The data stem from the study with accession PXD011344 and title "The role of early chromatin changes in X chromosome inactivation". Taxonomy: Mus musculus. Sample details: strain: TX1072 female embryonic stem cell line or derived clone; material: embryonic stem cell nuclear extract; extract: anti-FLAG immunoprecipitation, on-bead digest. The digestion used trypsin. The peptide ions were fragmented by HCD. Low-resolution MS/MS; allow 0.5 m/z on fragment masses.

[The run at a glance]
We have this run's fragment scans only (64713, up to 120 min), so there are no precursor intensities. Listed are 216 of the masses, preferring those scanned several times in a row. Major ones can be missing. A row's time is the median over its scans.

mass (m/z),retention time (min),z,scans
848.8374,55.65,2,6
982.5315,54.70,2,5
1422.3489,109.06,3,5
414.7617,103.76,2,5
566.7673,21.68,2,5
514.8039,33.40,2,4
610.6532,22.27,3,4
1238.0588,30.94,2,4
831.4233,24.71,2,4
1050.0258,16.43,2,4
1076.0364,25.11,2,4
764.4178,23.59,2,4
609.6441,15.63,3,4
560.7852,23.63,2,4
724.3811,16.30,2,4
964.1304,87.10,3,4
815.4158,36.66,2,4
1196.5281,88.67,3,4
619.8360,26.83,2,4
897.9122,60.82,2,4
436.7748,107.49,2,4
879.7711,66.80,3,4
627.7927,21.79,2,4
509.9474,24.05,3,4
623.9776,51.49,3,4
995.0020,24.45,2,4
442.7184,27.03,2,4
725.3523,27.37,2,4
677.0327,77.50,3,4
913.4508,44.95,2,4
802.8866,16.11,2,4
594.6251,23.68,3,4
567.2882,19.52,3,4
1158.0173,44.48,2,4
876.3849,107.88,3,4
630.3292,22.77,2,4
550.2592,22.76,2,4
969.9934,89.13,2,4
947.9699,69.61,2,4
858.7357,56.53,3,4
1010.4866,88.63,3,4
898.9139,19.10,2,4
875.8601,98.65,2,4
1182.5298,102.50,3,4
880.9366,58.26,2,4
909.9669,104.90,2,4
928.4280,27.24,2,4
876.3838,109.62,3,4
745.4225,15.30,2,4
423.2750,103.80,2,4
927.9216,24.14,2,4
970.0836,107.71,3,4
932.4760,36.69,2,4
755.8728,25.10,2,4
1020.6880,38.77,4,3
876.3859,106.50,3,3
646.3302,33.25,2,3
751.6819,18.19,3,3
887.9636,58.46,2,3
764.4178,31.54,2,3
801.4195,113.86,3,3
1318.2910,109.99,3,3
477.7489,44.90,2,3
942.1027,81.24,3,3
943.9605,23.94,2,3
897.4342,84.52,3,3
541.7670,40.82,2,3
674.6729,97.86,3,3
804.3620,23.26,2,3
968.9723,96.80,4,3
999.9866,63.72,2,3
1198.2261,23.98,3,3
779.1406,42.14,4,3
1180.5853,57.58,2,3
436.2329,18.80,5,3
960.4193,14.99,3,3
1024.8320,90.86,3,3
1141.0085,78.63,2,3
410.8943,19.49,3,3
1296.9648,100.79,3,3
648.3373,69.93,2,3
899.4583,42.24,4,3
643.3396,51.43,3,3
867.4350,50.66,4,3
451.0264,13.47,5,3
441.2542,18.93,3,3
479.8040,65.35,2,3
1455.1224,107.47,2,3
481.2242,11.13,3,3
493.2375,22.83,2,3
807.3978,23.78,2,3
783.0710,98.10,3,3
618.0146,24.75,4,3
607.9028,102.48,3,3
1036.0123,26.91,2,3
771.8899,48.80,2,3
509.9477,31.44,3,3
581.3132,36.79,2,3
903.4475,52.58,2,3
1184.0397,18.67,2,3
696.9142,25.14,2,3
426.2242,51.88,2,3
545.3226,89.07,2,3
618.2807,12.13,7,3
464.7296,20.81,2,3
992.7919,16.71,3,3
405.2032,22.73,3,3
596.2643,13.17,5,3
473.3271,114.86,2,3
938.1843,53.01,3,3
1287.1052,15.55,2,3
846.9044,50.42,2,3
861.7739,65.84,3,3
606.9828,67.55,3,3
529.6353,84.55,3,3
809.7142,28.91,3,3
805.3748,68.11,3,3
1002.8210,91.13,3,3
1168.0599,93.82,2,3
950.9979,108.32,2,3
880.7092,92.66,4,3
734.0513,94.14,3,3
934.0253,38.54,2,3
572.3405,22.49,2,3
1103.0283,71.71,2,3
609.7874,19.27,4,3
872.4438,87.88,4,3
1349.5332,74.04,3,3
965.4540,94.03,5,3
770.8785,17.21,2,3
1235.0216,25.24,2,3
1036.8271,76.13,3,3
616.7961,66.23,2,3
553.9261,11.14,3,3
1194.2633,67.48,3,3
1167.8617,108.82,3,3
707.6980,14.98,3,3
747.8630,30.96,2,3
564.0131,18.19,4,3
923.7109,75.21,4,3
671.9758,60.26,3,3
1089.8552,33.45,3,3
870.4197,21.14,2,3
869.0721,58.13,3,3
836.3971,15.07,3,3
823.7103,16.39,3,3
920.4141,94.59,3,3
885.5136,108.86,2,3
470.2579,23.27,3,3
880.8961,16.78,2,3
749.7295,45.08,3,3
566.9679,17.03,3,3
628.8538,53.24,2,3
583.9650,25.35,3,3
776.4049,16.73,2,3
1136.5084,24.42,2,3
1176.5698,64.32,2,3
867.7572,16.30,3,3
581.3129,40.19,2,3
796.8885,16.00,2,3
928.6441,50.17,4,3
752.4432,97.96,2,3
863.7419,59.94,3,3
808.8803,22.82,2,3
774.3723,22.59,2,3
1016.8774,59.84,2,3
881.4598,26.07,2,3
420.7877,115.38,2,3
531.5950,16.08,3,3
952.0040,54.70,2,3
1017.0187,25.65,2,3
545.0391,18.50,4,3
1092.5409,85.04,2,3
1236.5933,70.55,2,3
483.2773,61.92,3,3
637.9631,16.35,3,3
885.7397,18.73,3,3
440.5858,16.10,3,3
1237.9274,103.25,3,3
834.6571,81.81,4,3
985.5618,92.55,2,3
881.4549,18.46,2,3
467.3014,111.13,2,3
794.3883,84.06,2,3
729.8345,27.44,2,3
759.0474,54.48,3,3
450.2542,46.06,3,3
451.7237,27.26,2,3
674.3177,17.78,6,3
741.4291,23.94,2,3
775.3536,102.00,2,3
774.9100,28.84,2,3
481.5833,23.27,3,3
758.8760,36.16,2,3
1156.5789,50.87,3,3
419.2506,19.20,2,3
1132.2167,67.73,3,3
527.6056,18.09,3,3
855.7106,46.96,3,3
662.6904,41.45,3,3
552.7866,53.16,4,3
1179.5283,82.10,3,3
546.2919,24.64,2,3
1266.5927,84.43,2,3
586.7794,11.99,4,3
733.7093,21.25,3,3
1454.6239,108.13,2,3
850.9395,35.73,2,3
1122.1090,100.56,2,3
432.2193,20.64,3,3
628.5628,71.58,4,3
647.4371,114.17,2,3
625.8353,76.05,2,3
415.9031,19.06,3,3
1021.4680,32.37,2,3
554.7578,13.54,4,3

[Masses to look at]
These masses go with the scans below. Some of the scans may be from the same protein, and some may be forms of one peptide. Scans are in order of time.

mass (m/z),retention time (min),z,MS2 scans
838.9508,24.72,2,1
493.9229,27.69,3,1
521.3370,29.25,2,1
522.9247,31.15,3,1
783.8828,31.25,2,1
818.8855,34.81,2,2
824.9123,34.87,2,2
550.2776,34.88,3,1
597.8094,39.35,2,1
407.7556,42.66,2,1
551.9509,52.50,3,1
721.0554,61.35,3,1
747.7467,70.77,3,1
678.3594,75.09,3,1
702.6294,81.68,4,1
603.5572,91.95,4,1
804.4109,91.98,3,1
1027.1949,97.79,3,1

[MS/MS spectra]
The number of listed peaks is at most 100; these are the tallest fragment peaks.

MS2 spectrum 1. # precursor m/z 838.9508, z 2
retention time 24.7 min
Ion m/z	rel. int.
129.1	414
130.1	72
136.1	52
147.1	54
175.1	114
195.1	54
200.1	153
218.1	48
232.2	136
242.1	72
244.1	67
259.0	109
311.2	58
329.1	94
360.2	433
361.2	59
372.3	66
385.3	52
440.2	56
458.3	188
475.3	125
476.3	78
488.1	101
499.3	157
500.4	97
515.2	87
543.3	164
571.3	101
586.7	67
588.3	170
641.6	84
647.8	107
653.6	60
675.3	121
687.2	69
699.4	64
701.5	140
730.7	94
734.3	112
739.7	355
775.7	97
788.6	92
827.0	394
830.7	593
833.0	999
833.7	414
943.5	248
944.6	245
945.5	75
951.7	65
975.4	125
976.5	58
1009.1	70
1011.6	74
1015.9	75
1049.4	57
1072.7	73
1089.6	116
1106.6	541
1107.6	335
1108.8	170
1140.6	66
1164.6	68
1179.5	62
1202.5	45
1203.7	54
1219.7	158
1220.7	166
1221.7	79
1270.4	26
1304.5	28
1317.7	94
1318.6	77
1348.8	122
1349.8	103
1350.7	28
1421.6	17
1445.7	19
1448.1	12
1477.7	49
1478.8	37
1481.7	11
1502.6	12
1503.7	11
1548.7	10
Rank 1: AKEEIYNQLLDKGR (99%)
From: Microtubule-actin cross-linking factor 1, isoforms 1/2/3/4 (Macf1, Q9QXZ0)
Annotation: [(175.1, "y1"), (232.2, "y2"), (360.2, "y3"), (475.3, "y4"), (588.3, "y5"), (701.5, "y6"), (943.5, "y8"), (1106.6, "y9"), (1219.7, "y10"), (1348.8, "y11"), (675.3, "y11(2+)"), (1477.7, "y12"), (739.7, "y12(2+)"), (200.1, "b2"), (329.1, "b3"), (458.3, "b4"), (571.3, "b5"), (734.3, "b6"), (976.5, "b8"), (1089.6, "b9"), (1317.7, "b11"), (1445.7, "b12"), (311.2, "b3-H2O"), (440.2, "b4-H2O"), (1072.7, "b9-NH3"), (543.3, "a5"), (136.1, "Y immonium"), (361.2, "y3 13C"), (1107.6, "y9 13C"), (1318.6, "b11 13C"), (1349.8, "y11 13C"), (1478.8, "y12 13C")]

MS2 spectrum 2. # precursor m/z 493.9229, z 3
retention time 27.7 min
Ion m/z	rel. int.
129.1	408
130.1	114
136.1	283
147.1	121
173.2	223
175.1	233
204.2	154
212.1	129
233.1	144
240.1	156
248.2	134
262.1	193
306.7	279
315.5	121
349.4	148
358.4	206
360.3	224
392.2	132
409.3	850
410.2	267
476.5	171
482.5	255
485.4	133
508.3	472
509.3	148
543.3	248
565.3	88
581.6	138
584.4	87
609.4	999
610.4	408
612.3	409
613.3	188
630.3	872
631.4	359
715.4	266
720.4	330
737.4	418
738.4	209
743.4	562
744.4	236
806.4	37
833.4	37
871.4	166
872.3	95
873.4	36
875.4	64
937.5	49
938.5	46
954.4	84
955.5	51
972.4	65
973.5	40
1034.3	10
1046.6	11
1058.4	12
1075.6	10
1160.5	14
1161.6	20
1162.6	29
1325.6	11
Rank 1: ERQESLQTVFSR (99%)
From: Microtubule-actin cross-linking factor 1, isoforms 1/2/3/4 (Macf1, Q9QXZ0)
Annotation: [(175.1, "y1"), (262.1, "y2"), (409.3, "y3"), (508.3, "y4"), (609.4, "y5"), (737.4, "y6"), (937.5, "y8"), (543.3, "b4"), (630.3, "b5"), (315.5, "b5(2+)"), (743.4, "b6"), (871.4, "b7"), (972.4, "b8"), (392.2, "y3-NH3"), (720.4, "y6-NH3"), (360.3, "y6-H2O(2+)"), (833.4, "y7-NH3"), (612.3, "b5-H2O"), (410.2, "y3 13C"), (509.3, "y4 13C"), (610.4, "y5 13C"), (631.4, "b5 13C"), (738.4, "y6 13C"), (744.4, "b6 13C"), (872.3, "b7 13C"), (973.5, "b8 13C")]

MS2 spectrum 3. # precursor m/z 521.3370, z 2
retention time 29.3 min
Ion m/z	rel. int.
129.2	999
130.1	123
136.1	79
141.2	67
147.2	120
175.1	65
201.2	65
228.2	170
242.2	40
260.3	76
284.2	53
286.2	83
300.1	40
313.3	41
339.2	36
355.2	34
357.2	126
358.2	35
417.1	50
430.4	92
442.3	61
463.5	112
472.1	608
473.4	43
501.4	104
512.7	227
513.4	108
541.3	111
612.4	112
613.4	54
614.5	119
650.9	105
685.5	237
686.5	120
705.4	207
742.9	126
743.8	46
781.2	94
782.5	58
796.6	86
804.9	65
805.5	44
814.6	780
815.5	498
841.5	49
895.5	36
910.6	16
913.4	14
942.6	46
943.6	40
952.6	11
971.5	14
Rank 1: VKEALAGLLK (99%)
From: Microtubule-actin cross-linking factor 1, isoforms 1/2/3/4 (Macf1, Q9QXZ0)
Annotation: [(147.2, "y1"), (260.3, "y2"), (430.4, "y4"), (501.4, "y5"), (614.5, "y6"), (685.5, "y7"), (814.6, "y8"), (942.6, "y9"), (472.1, "y9(2+)"), (228.2, "b2"), (357.2, "b3"), (541.3, "b5"), (612.4, "b6"), (782.5, "b8"), (895.5, "b9"), (129.2, "y1-H2O"), (242.2, "y2-H2O"), (796.6, "y8-H2O"), (339.2, "b3-H2O"), (512.7, "p-H2O(2+)"), (358.2, "b3 13C"), (613.4, "b6 13C"), (686.5, "y7 13C"), (815.5, "y8 13C")]

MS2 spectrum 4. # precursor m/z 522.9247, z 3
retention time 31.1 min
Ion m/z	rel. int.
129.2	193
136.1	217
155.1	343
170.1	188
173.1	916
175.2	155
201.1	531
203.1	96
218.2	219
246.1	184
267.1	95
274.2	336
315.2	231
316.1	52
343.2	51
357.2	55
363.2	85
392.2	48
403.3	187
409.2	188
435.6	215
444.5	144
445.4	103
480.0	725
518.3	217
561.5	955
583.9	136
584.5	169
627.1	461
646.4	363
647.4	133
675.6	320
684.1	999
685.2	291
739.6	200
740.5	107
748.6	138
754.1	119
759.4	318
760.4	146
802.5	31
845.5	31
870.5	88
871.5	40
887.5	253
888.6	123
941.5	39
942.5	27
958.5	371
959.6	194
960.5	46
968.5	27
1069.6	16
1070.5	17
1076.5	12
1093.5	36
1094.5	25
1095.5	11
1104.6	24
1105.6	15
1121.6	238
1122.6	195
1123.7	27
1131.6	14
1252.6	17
Rank 1: AENMYAQIKDEVR (99%)
From: Microtubule-actin cross-linking factor 1, isoforms 1/2/3/4 (Macf1, Q9QXZ0)
Annotation: [(175.2, "y1"), (274.2, "y2"), (403.3, "y3"), (518.3, "y4"), (646.4, "y5"), (759.4, "y6"), (887.5, "y7"), (444.5, "y7(2+)"), (958.5, "y8"), (480.0, "y8(2+)"), (1121.6, "y9"), (561.5, "y9(2+)"), (1252.6, "y10"), (627.1, "y10(2+)"), (684.1, "y11(2+)"), (748.6, "y12(2+)"), (201.1, "b2"), (315.2, "b3"), (870.5, "y7-NH3"), (941.5, "y8-NH3"), (1104.6, "y9-NH3"), (173.1, "a2"), (136.1, "Y immonium"), (760.4, "y6 13C"), (871.5, "y7-NH3 13C"), (888.6, "y7 13C"), (942.5, "y8-NH3 13C"), (959.6, "y8 13C"), (1105.6, "y9-NH3 13C"), (1122.6, "y9 13C")]

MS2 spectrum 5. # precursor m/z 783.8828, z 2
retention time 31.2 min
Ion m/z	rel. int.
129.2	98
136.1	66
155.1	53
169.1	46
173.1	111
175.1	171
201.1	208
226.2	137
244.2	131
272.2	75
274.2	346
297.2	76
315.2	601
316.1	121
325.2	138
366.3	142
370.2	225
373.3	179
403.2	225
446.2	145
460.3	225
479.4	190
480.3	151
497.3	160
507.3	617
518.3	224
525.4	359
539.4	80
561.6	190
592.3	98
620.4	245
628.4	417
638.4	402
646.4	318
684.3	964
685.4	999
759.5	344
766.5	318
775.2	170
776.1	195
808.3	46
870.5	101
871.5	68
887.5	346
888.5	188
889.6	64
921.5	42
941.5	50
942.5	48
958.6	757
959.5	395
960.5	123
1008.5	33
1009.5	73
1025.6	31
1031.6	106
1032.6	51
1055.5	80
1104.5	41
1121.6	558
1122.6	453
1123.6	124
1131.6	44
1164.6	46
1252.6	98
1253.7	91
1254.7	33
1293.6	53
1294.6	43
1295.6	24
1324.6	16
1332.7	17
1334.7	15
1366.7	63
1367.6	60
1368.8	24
The same neutral mass as scan 4, in a different charge state and at about the same time. Shared peaks include scan 4's y5, y6, y7, y8, y9, y9(2+), y10 and y11(2+).
Rank 1: AENMYAQIKDEVR (99%)
From: Microtubule-actin cross-linking factor 1, isoforms 1/2/3/4 (Macf1, Q9QXZ0)
Annotation: [(175.1, "y1"), (274.2, "y2"), (403.2, "y3"), (518.3, "y4"), (646.4, "y5"), (759.5, "y6"), (887.5, "y7"), (958.6, "y8"), (1121.6, "y9"), (561.6, "y9(2+)"), (1252.6, "y10"), (1366.7, "y11"), (684.3, "y11(2+)"), (201.1, "b2"), (315.2, "b3"), (446.2, "b4"), (808.3, "b7"), (921.5, "b8"), (525.4, "b9(2+)"), (1164.6, "b10"), (1293.6, "b11"), (870.5, "y7-NH3"), (941.5, "y8-NH3"), (297.2, "b3-H2O"), (592.3, "b5-NH3"), (1031.6, "b9-H2O"), (173.1, "a2"), (775.2, "p-H2O(2+)"), (136.1, "Y immonium"), (871.5, "y7-NH3 13C"), (888.5, "y7 13C"), (959.5, "y8 13C"), (1122.6, "y9 13C"), (1253.7, "y10 13C"), (1294.6, "b11 13C"), (1367.6, "y11 13C")]

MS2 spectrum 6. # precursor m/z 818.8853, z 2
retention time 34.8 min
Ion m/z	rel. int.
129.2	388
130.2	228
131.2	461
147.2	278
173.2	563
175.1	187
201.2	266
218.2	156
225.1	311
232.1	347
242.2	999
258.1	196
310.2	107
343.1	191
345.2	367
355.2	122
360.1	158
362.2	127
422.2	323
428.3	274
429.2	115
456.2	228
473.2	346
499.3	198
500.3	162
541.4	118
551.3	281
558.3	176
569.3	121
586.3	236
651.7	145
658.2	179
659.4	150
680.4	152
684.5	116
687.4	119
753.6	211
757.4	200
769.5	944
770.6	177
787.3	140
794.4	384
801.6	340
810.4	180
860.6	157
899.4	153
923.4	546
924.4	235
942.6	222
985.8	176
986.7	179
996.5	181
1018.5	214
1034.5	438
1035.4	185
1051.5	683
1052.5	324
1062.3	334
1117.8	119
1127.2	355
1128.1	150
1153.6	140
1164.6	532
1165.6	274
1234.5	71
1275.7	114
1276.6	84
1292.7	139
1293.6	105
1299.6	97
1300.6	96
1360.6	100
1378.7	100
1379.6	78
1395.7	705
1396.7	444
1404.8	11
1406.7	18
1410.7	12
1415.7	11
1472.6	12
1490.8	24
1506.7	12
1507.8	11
Rank 1: LQCQLQENEEFQK (99%)
From: Microtubule-actin cross-linking factor 1, isoforms 1/2/3/4 (Macf1, Q9QXZ0)
Annotation: [(147.2, "y1"), (422.2, "y3"), (551.3, "y4"), (680.4, "y5"), (794.4, "y6"), (923.4, "y7"), (1051.5, "y8"), (1164.6, "y9"), (1292.7, "y10"), (1395.7, "y11"), (242.2, "b2"), (345.2, "b3"), (473.2, "b4"), (586.3, "b5"), (1490.8, "b12"), (129.2, "y1-H2O"), (258.1, "y2-NH3"), (1034.5, "y8-NH3"), (1378.7, "y11-NH3"), (1506.7, "y12-NH3"), (225.1, "b2-NH3"), (456.2, "b4-NH3"), (569.3, "b5-NH3"), (1472.6, "b12-H2O"), (558.3, "a5"), (924.4, "y7 13C"), (1035.4, "y8-NH3 13C"), (1052.5, "y8 13C"), (1165.6, "y9 13C"), (1293.6, "y10 13C"), (1379.6, "y11-NH3 13C"), (1396.7, "y11 13C"), (1507.8, "y12-NH3 13C")]

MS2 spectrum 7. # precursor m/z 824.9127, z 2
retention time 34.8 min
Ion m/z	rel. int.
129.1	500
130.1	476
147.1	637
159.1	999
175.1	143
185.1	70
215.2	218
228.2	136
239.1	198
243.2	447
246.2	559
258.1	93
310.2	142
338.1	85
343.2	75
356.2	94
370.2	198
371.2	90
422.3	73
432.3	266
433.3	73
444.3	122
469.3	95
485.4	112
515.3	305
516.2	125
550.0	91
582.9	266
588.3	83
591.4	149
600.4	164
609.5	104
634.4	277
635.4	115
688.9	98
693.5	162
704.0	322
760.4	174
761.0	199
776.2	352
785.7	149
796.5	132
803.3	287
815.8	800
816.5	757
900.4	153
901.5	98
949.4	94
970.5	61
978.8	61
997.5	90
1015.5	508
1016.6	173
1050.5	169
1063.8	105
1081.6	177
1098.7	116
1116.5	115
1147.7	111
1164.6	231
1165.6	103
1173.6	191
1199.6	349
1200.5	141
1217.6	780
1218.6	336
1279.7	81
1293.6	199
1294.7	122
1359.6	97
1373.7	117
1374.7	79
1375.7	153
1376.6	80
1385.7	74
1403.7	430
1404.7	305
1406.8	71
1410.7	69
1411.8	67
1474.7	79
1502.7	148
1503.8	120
Rank 1: ELIEGSRDDTTWVK (99%)
From: Microtubule-actin cross-linking factor 1, isoforms 1/2/3/4 (Macf1, Q9QXZ0)
Annotation: [(147.1, "y1"), (246.2, "y2"), (432.3, "y3"), (634.4, "y5"), (1164.6, "y10"), (582.9, "y10(2+)"), (1293.6, "y11"), (1406.8, "y12"), (704.0, "y12(2+)"), (760.4, "y13(2+)"), (243.2, "b2"), (356.2, "b3"), (485.4, "b4"), (900.4, "b8"), (1015.5, "b9"), (1116.5, "b10"), (1217.6, "b11"), (609.5, "b11(2+)"), (1403.7, "b12"), (1502.7, "b13"), (129.1, "y1-H2O"), (228.2, "y2-H2O"), (515.3, "y4-H2O"), (338.1, "b3-H2O"), (997.5, "b9-H2O"), (1199.6, "b11-H2O"), (1385.7, "b12-H2O"), (215.2, "a2"), (1375.7, "a12"), (1474.7, "a13"), (815.8, "p-H2O(2+)"), (159.1, "W immonium"), (433.3, "y3 13C"), (635.4, "y5 13C"), (901.5, "b8 13C"), (1016.6, "b9 13C"), (1165.6, "y10 13C"), (1218.6, "b11 13C"), (1294.7, "y11 13C"), (1404.7, "b12 13C"), (1503.8, "b13 13C")]

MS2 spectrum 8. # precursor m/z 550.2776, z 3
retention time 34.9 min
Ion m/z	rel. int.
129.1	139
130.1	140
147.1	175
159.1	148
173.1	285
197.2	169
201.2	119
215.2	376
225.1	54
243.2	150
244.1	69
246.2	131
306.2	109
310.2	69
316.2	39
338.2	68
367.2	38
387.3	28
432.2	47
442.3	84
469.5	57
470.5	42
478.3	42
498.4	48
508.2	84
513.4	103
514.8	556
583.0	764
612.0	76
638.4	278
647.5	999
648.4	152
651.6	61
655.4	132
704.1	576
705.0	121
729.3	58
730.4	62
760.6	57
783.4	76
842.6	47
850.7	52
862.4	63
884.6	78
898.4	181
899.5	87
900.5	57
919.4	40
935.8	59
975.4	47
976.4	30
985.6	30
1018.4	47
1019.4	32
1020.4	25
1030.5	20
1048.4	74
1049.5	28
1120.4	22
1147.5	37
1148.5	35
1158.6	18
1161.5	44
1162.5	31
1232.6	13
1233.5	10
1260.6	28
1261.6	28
Same neutral mass as scan 7, at another charge and at about the same time. Recurring here: scan 7's b2, y1, y2, y3, y10(2+), y12(2+) and y13(2+).
Rank 1: ELIEGSRDDTTWVK (99%)
From: Microtubule-actin cross-linking factor 1, isoforms 1/2/3/4 (Macf1, Q9QXZ0)
Annotation: [(147.1, "y1"), (246.2, "y2"), (432.2, "y3"), (583.0, "y10(2+)"), (647.5, "y11(2+)"), (704.1, "y12(2+)"), (760.6, "y13(2+)"), (243.2, "b2"), (508.2, "b9(2+)"), (129.1, "y1-H2O"), (130.1, "y1-NH3"), (1147.5, "y10-NH3"), (638.4, "y11-H2O(2+)"), (225.1, "b2-H2O"), (338.2, "b3-H2O"), (215.2, "a2"), (159.1, "W immonium")]

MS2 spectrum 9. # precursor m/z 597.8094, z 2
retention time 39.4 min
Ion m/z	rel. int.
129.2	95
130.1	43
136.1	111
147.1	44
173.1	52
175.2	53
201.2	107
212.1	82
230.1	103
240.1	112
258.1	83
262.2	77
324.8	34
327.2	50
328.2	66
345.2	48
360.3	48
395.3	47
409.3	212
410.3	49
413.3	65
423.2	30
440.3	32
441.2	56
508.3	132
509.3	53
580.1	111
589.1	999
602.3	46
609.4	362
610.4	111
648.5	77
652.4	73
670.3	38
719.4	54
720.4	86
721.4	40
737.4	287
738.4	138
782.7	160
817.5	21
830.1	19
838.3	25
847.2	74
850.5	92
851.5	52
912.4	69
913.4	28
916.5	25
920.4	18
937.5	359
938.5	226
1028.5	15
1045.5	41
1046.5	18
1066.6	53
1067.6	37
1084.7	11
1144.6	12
Relative to scan 2, the neutral mass is about 285.14 Da lighter. Shared peaks include that scan's y1, y2, y3, y4, y5, y6 and y8. Shifted by that mass: that scan's b4 to 258.1 (b2 here), b5 to 345.2 (b3 here).
Rank 1: QESLQTVFSR (99%)
From: Microtubule-actin cross-linking factor 1, isoforms 1/2/3/4 (Macf1, Q9QXZ0)
Annotation: [(175.2, "y1"), (262.2, "y2"), (409.3, "y3"), (508.3, "y4"), (609.4, "y5"), (737.4, "y6"), (850.5, "y7"), (937.5, "y8"), (1066.6, "y9"), (258.1, "b2"), (345.2, "b3"), (719.4, "y6-H2O"), (720.4, "y6-NH3"), (240.1, "b2-H2O"), (327.2, "b3-H2O"), (328.2, "b3-NH3"), (440.3, "b4-H2O"), (441.2, "b4-NH3"), (670.3, "b6-NH3"), (916.5, "b8-NH3"), (230.1, "a2"), (589.1, "p-H2O(2+)"), (410.3, "y3 13C"), (509.3, "y4 13C"), (610.4, "y5 13C"), (721.4, "y6-NH3 13C"), (738.4, "y6 13C"), (851.5, "y7 13C"), (938.5, "y8 13C"), (1067.6, "y9 13C")]

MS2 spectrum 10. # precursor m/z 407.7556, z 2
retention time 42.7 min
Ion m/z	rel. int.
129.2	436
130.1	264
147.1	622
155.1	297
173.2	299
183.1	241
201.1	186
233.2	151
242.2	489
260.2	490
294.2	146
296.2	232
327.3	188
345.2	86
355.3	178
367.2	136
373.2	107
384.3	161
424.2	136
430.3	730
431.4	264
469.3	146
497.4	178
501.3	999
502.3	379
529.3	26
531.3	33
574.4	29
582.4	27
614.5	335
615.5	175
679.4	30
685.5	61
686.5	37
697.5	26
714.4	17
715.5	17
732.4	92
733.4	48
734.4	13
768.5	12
Relative to scan 3, the neutral mass is about 227.16 Da lighter. Shared peaks include that scan's y1, y2, y4, y5, y6 and y7.
Rank 1: EALAGLLK (99%)
From: Microtubule-actin cross-linking factor 1, isoforms 1/2/3/4 (Macf1, Q9QXZ0)
Annotation: [(147.1, "y1"), (260.2, "y2"), (373.2, "y3"), (430.3, "y4"), (501.3, "y5"), (614.5, "y6"), (685.5, "y7"), (201.1, "b2"), (129.2, "y1-H2O"), (242.2, "y2-H2O"), (355.3, "y3-H2O"), (183.1, "b2-H2O"), (296.2, "b3-H2O"), (367.2, "b4-H2O"), (424.2, "b5-H2O"), (173.2, "a2"), (431.4, "y4 13C"), (502.3, "y5 13C"), (615.5, "y6 13C")]

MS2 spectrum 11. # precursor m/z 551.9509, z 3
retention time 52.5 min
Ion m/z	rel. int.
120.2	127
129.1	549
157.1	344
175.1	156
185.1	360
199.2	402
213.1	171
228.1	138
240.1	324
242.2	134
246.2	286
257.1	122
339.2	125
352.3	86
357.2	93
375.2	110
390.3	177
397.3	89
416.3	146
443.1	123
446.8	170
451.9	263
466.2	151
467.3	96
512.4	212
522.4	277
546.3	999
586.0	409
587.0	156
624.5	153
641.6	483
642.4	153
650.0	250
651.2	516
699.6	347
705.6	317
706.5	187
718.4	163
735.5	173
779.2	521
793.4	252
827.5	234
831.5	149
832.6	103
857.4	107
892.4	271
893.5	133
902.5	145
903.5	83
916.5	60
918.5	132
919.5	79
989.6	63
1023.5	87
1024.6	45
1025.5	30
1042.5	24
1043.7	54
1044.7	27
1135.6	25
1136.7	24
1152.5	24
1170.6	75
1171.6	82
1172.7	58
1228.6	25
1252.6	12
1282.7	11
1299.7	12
Rank 1: QQVQFMLKEFEAR (99%)
From: Microtubule-actin cross-linking factor 1, isoforms 1/2/3/4 (Macf1, Q9QXZ0)
Annotation: [(175.1, "y1"), (246.2, "y2"), (375.2, "y3"), (522.4, "y4"), (651.2, "y5"), (779.2, "y6"), (390.3, "y6(2+)"), (892.4, "y7"), (446.8, "y7(2+)"), (1023.5, "y8"), (512.4, "y8(2+)"), (1170.6, "y9"), (586.0, "y9(2+)"), (650.0, "y10(2+)"), (699.6, "y11(2+)"), (257.1, "b2"), (129.1, "b2(2+)"), (157.1, "y1-H2O"), (228.1, "y2-H2O"), (357.2, "y3-H2O"), (1152.5, "y9-H2O"), (240.1, "b2-NH3"), (339.2, "b3-NH3"), (466.2, "b4-H2O"), (857.4, "b7-H2O"), (546.3, "p-H2O(3+)"), (120.2, "F immonium"), (893.5, "y7 13C"), (1024.6, "y8 13C")]

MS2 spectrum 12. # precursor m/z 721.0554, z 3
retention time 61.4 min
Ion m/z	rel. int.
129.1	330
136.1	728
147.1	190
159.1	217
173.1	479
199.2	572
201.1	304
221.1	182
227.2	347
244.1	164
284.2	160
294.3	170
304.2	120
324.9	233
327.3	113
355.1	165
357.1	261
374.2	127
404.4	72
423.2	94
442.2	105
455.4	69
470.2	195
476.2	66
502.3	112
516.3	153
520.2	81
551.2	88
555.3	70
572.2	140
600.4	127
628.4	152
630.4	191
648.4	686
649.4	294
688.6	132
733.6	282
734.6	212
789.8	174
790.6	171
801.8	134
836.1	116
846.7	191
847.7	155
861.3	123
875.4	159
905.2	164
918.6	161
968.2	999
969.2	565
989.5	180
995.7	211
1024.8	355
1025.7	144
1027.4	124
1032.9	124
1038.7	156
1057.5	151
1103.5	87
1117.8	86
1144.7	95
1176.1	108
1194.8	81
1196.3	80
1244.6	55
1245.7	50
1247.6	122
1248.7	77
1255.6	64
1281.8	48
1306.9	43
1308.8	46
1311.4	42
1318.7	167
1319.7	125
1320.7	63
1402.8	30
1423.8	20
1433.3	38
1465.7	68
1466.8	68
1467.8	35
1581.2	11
Rank 1: ILGADLIFACGETEKPEVKK (99%)
From: Microtubule-actin cross-linking factor 1, isoforms 1/2/3/4 (Macf1, Q9QXZ0)
Annotation: [(147.1, "y1"), (374.2, "y3"), (600.4, "y5"), (1144.7, "y10"), (1247.6, "y11"), (1318.7, "y12"), (1465.7, "y13"), (733.6, "y13(2+)"), (789.8, "y14(2+)"), (846.7, "y15(2+)"), (968.2, "y18(2+)"), (1024.8, "y19(2+)"), (227.2, "b2"), (284.2, "b3"), (355.1, "b4"), (470.2, "b5"), (129.1, "y1-H2O"), (199.2, "a2"), (327.3, "a4"), (442.2, "a5"), (555.3, "a6"), (1248.7, "y11 13C"), (1319.7, "y12 13C"), (1466.8, "y13 13C")]

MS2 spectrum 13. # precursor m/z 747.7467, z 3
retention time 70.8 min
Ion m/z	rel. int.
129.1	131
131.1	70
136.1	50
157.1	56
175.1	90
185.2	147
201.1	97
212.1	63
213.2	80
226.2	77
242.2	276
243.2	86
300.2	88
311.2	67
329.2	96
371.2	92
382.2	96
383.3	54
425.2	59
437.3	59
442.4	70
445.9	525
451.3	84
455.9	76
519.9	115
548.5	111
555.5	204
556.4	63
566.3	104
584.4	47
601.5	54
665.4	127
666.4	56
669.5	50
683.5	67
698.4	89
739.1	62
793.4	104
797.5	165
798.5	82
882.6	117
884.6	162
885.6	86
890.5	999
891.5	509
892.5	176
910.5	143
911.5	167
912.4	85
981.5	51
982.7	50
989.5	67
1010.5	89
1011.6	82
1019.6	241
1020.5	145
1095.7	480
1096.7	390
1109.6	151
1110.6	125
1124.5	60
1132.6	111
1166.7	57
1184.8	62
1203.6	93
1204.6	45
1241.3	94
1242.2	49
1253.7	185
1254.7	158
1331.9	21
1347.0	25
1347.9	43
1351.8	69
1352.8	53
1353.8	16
Rank 1: LKAQQEVLQALEPQVDYLR (99%)
From: Microtubule-actin cross-linking factor 1, isoforms 1/2/3/4 (Macf1, Q9QXZ0)
Annotation: [(175.1, "y1"), (451.3, "y3"), (226.2, "y3(2+)"), (566.3, "y4"), (665.4, "y5"), (793.4, "y6"), (890.5, "y7"), (445.9, "y7(2+)"), (1019.6, "y8"), (1132.6, "y9"), (1203.6, "y10"), (1331.9, "y11"), (242.2, "b2"), (698.4, "b6"), (797.5, "b7"), (910.5, "b8"), (455.9, "b8(2+)"), (519.9, "b9(2+)"), (1109.6, "b10"), (555.5, "b10(2+)"), (1351.8, "b12"), (882.6, "a8"), (136.1, "Y immonium"), (798.5, "b7 13C"), (891.5, "y7 13C"), (1020.5, "y8 13C"), (1110.6, "b10 13C"), (1204.6, "y10 13C"), (1352.8, "b12 13C")]

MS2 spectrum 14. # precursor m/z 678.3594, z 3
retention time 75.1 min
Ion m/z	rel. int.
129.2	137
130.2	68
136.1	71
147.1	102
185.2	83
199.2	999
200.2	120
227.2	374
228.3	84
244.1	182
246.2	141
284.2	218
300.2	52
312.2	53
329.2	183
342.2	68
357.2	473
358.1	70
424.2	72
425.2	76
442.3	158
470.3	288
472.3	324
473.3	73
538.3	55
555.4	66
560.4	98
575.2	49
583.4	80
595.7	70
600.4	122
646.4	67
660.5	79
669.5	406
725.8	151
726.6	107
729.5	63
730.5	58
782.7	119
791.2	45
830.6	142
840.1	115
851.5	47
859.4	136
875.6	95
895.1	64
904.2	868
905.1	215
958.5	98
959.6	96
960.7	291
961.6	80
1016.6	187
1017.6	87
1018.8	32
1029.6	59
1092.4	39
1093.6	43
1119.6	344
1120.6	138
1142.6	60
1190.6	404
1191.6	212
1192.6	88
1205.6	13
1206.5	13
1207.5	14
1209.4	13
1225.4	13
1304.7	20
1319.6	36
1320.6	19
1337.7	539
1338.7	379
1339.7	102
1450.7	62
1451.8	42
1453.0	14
Compared with scan 12, this peptide measures about 128.09 Da lighter. Recurring here: scan 12's b2, b3, b5 and y1. Moved by the same mass: scan 12's y3 to 246.2 (y2 here), y5 to 472.3 (y4 here), y10 to 1016.6 (y9 here), y11 to 1119.6 (y10 here), y12 to 1190.6 (y11 here).
Rank 1: ILGADLIFACGETEKPEVK (99%)
From: Microtubule-actin cross-linking factor 1, isoforms 1/2/3/4 (Macf1, Q9QXZ0)
Annotation: [(147.1, "y1"), (246.2, "y2"), (472.3, "y4"), (600.4, "y5"), (729.5, "y6"), (830.6, "y7"), (1016.6, "y9"), (1119.6, "y10"), (560.4, "y10(2+)"), (1190.6, "y11"), (595.7, "y11(2+)"), (1337.7, "y12"), (669.5, "y12(2+)"), (1450.7, "y13"), (725.8, "y13(2+)"), (782.7, "y14(2+)"), (840.1, "y15(2+)"), (875.6, "y16(2+)"), (904.2, "y17(2+)"), (960.7, "y18(2+)"), (227.2, "b2"), (284.2, "b3"), (470.3, "b5"), (583.4, "b6"), (1304.7, "b13"), (129.2, "y1-H2O"), (357.2, "y3-H2O"), (1319.6, "y12-H2O"), (660.5, "y12-H2O(2+)"), (199.2, "a2"), (442.3, "a5"), (555.4, "a6"), (358.1, "y3-H2O 13C"), (473.3, "y4 13C"), (1120.6, "y10 13C"), (1191.6, "y11 13C"), (1320.6, "y12-H2O 13C"), (1338.7, "y12 13C"), (1451.8, "y13 13C")]

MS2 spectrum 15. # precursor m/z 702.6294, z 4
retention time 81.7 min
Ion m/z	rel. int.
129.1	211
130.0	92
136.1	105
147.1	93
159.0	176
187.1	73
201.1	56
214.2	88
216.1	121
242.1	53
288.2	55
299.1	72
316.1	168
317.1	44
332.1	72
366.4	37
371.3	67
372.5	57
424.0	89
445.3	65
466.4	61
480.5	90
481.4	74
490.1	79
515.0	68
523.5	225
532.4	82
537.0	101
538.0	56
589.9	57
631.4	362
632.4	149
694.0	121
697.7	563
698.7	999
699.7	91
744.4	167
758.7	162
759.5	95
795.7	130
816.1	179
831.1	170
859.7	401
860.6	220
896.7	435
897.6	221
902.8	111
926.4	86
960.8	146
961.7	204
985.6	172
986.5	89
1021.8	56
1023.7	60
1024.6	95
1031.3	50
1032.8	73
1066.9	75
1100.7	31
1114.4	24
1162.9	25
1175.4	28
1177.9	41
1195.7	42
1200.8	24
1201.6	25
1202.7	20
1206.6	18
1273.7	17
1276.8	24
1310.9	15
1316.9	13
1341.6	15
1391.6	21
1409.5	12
Rank 1: QIEHLKDLISDWESKGALLGEINAK (99%)
From: Microtubule-actin cross-linking factor 1, isoforms 1/2/3/4 (Macf1, Q9QXZ0)
Annotation: [(147.1, "y1"), (332.1, "y3"), (445.3, "y4"), (631.4, "y6"), (316.1, "y6(2+)"), (744.4, "y7"), (985.6, "y10"), (1200.8, "y12"), (758.7, "y14(2+)"), (816.1, "y15(2+)"), (859.7, "y16(2+)"), (242.1, "b2"), (371.3, "b3"), (1177.9, "b10"), (1032.8, "b18(2+)"), (129.1, "y1-H2O"), (201.1, "y2-NH3"), (1023.7, "b18-H2O(2+)"), (214.2, "a2"), (537.0, "b13(3+) or b9-H2O(2+)"), (159.0, "W immonium"), (632.4, "y6 13C"), (986.5, "y10 13C")]

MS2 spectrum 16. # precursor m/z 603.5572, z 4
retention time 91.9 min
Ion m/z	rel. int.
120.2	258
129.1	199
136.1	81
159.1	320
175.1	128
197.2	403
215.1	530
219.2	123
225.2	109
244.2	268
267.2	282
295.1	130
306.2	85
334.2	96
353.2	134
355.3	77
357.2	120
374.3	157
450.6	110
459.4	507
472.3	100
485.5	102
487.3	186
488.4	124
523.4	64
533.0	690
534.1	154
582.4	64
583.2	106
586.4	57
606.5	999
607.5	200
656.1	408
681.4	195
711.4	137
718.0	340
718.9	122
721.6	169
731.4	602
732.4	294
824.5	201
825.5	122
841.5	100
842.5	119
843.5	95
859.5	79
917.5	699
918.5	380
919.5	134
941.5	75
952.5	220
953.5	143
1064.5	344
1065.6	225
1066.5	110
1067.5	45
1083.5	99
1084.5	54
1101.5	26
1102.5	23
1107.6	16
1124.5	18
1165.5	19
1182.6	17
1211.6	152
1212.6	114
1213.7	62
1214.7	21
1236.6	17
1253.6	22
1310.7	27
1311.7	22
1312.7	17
Rank 1: EIQDKLDQMVFFWEDIKAR (99%)
From: Microtubule-actin cross-linking factor 1, isoforms 1/2/3/4 (Macf1, Q9QXZ0)
Annotation: [(175.1, "y1"), (374.3, "y3"), (487.3, "y4"), (731.4, "y6"), (917.5, "y7"), (459.4, "y7(2+)"), (1064.5, "y8"), (533.0, "y8(2+)"), (1211.6, "y9"), (606.5, "y9(2+)"), (1310.7, "y10"), (656.1, "y10(2+)"), (721.6, "y11(2+)"), (842.5, "b7"), (1101.5, "b9"), (357.2, "y3-NH3"), (225.2, "b2-H2O"), (353.2, "b3-H2O"), (824.5, "b7-H2O"), (952.5, "b8-H2O"), (1182.6, "b10-H2O"), (215.1, "a2"), (586.4, "a5"), (1083.5, "b17(2+) or b9-H2O"), (120.2, "F immonium"), (159.1, "W immonium"), (732.4, "y6 13C"), (825.5, "b7-H2O 13C"), (918.5, "y7 13C"), (1065.6, "y8 13C"), (1102.5, "b9 13C"), (1212.6, "y9 13C"), (1311.7, "y10 13C")]

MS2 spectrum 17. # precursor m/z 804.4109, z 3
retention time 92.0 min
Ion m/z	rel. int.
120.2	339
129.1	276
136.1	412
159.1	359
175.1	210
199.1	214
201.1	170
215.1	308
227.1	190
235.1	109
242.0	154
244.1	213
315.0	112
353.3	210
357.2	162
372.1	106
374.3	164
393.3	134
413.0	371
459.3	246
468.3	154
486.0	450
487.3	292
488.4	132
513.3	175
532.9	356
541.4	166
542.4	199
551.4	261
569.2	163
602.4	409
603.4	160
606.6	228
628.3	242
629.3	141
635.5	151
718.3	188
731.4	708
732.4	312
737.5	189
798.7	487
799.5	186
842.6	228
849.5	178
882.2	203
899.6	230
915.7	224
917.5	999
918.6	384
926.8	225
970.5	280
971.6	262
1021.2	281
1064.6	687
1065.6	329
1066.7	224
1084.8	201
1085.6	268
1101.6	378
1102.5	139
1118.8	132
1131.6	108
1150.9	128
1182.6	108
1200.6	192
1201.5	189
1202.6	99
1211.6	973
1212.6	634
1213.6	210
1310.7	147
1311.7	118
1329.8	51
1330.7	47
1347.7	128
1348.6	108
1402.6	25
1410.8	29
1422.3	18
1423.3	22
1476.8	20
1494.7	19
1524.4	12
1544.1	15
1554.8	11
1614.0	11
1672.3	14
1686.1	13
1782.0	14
The same neutral mass as scan 16, at another charge and at about the same time. Recurring here: scan 16's y6, y7, y7(2+), y8, y8(2+), y9, y9(2+) and y10.
Rank 1: EIQDKLDQMVFFWEDIKAR (99%)
From: Microtubule-actin cross-linking factor 1, isoforms 1/2/3/4 (Macf1, Q9QXZ0)
Annotation: [(175.1, "y1"), (374.3, "y3"), (487.3, "y4"), (602.4, "y5"), (731.4, "y6"), (917.5, "y7"), (459.3, "y7(2+)"), (1064.6, "y8"), (532.9, "y8(2+)"), (1211.6, "y9"), (606.6, "y9(2+)"), (1310.7, "y10"), (899.6, "y14(2+)"), (1021.2, "y16(2+)"), (970.5, "b8"), (486.0, "b8(2+)"), (1101.6, "b9"), (551.4, "b9(2+)"), (1200.6, "b10"), (1347.7, "b11"), (1494.7, "b12"), (357.2, "y3-NH3"), (542.4, "b9-H2O(2+)"), (1182.6, "b10-H2O"), (1329.8, "b11-H2O"), (1476.8, "b12-H2O"), (215.1, "a2"), (798.7, "p-H2O(3+)"), (120.2, "F immonium"), (159.1, "W immonium"), (603.4, "y5 13C"), (732.4, "y6 13C"), (918.6, "y7 13C"), (1065.6, "y8 13C"), (1102.5, "b9 13C"), (1212.6, "y9 13C"), (1311.7, "y10 13C"), (1348.6, "b11 13C")]

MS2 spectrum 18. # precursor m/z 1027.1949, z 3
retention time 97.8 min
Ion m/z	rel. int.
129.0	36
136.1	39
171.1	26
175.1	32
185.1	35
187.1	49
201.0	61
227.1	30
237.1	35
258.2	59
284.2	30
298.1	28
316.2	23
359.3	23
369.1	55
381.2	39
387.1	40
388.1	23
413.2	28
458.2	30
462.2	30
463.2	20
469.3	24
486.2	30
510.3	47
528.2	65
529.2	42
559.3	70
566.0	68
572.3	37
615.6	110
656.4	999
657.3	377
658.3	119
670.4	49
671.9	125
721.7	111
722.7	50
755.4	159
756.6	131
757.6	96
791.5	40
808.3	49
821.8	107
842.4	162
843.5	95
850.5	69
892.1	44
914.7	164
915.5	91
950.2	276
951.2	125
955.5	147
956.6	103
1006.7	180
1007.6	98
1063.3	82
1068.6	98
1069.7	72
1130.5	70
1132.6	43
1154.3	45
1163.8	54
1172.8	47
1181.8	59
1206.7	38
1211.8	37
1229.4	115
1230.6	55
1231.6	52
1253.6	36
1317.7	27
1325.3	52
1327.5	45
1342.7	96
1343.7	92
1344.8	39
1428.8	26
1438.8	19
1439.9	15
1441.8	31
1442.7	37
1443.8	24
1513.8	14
Rank 1: NLNQHSGSYEVIVAEGEALLLSVPPGEEK (99%)
From: Microtubule-actin cross-linking factor 1, isoforms 1/2/3/4 (Macf1, Q9QXZ0)
Annotation: [(462.2, "y4"), (559.3, "y5"), (656.4, "y6"), (755.4, "y7"), (842.4, "y8"), (955.5, "y9"), (1068.6, "y10"), (1181.8, "y11"), (1438.8, "y14"), (1130.5, "b10"), (1229.4, "b11"), (615.6, "b11(2+)"), (1342.7, "b12"), (671.9, "b12(2+)"), (1441.8, "b13"), (721.7, "b13(2+)"), (821.8, "b15(2+)"), (914.7, "b17(2+)"), (950.2, "b18(2+)"), (1006.7, "b19(2+)"), (1063.3, "b20(2+)"), (258.2, "y2-H2O"), (387.1, "y3-H2O"), (136.1, "Y immonium"), (657.3, "y6 13C"), (843.5, "y8 13C"), (956.6, "y9 13C"), (1069.7, "y10 13C"), (1230.6, "b11 13C"), (1343.7, "b12 13C"), (1439.9, "y14 13C")]

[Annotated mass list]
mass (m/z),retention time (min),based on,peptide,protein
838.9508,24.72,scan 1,AKEEIYNQLLDKGR,Macf1
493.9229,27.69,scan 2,ERQESLQTVFSR,Macf1
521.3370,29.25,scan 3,VKEALAGLLK,Macf1
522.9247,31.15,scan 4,AENMYAQIKDEVR,Macf1
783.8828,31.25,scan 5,AENMYAQIKDEVR,Macf1
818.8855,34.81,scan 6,LQCQLQENEEFQK,Macf1
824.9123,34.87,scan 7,ELIEGSRDDTTWVK,Macf1
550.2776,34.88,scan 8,ELIEGSRDDTTWVK,Macf1
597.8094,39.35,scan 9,QESLQTVFSR,Macf1
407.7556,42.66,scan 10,EALAGLLK,Macf1
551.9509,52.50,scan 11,QQVQFMLKEFEAR,Macf1
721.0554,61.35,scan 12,ILGADLIFACGETEKPEVKK,Macf1
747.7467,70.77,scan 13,LKAQQEVLQALEPQVDYLR,Macf1
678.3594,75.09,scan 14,ILGADLIFACGETEKPEVK,Macf1
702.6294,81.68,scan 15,QIEHLKDLISDWESKGALLGEINAK,Macf1
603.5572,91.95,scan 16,EIQDKLDQMVFFWEDIKAR,Macf1
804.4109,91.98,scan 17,EIQDKLDQMVFFWEDIKAR,Macf1
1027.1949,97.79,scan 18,NLNQHSGSYEVIVAEGEALLLSVPPGEEK,Macf1

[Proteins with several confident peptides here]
- Scans 1, 2, 3, 4, 5, 6, 7, 8, 9, 10, 11, 12, 13, 14, 15, 16, 17 and 18: 15 peptides of Microtubule-actin cross-linking factor 1, isoforms 1/2/3/4 (Macf1, Q9QXZ0). These scans cover residues 4327-4351, 4417-4428, 4489-4498, 4577-4589, 4793-4834, 5016-5034, 5824-5836, 5929-5947, 6022-6041, 6340-6353 and 6683-6696 of its 7354 residues.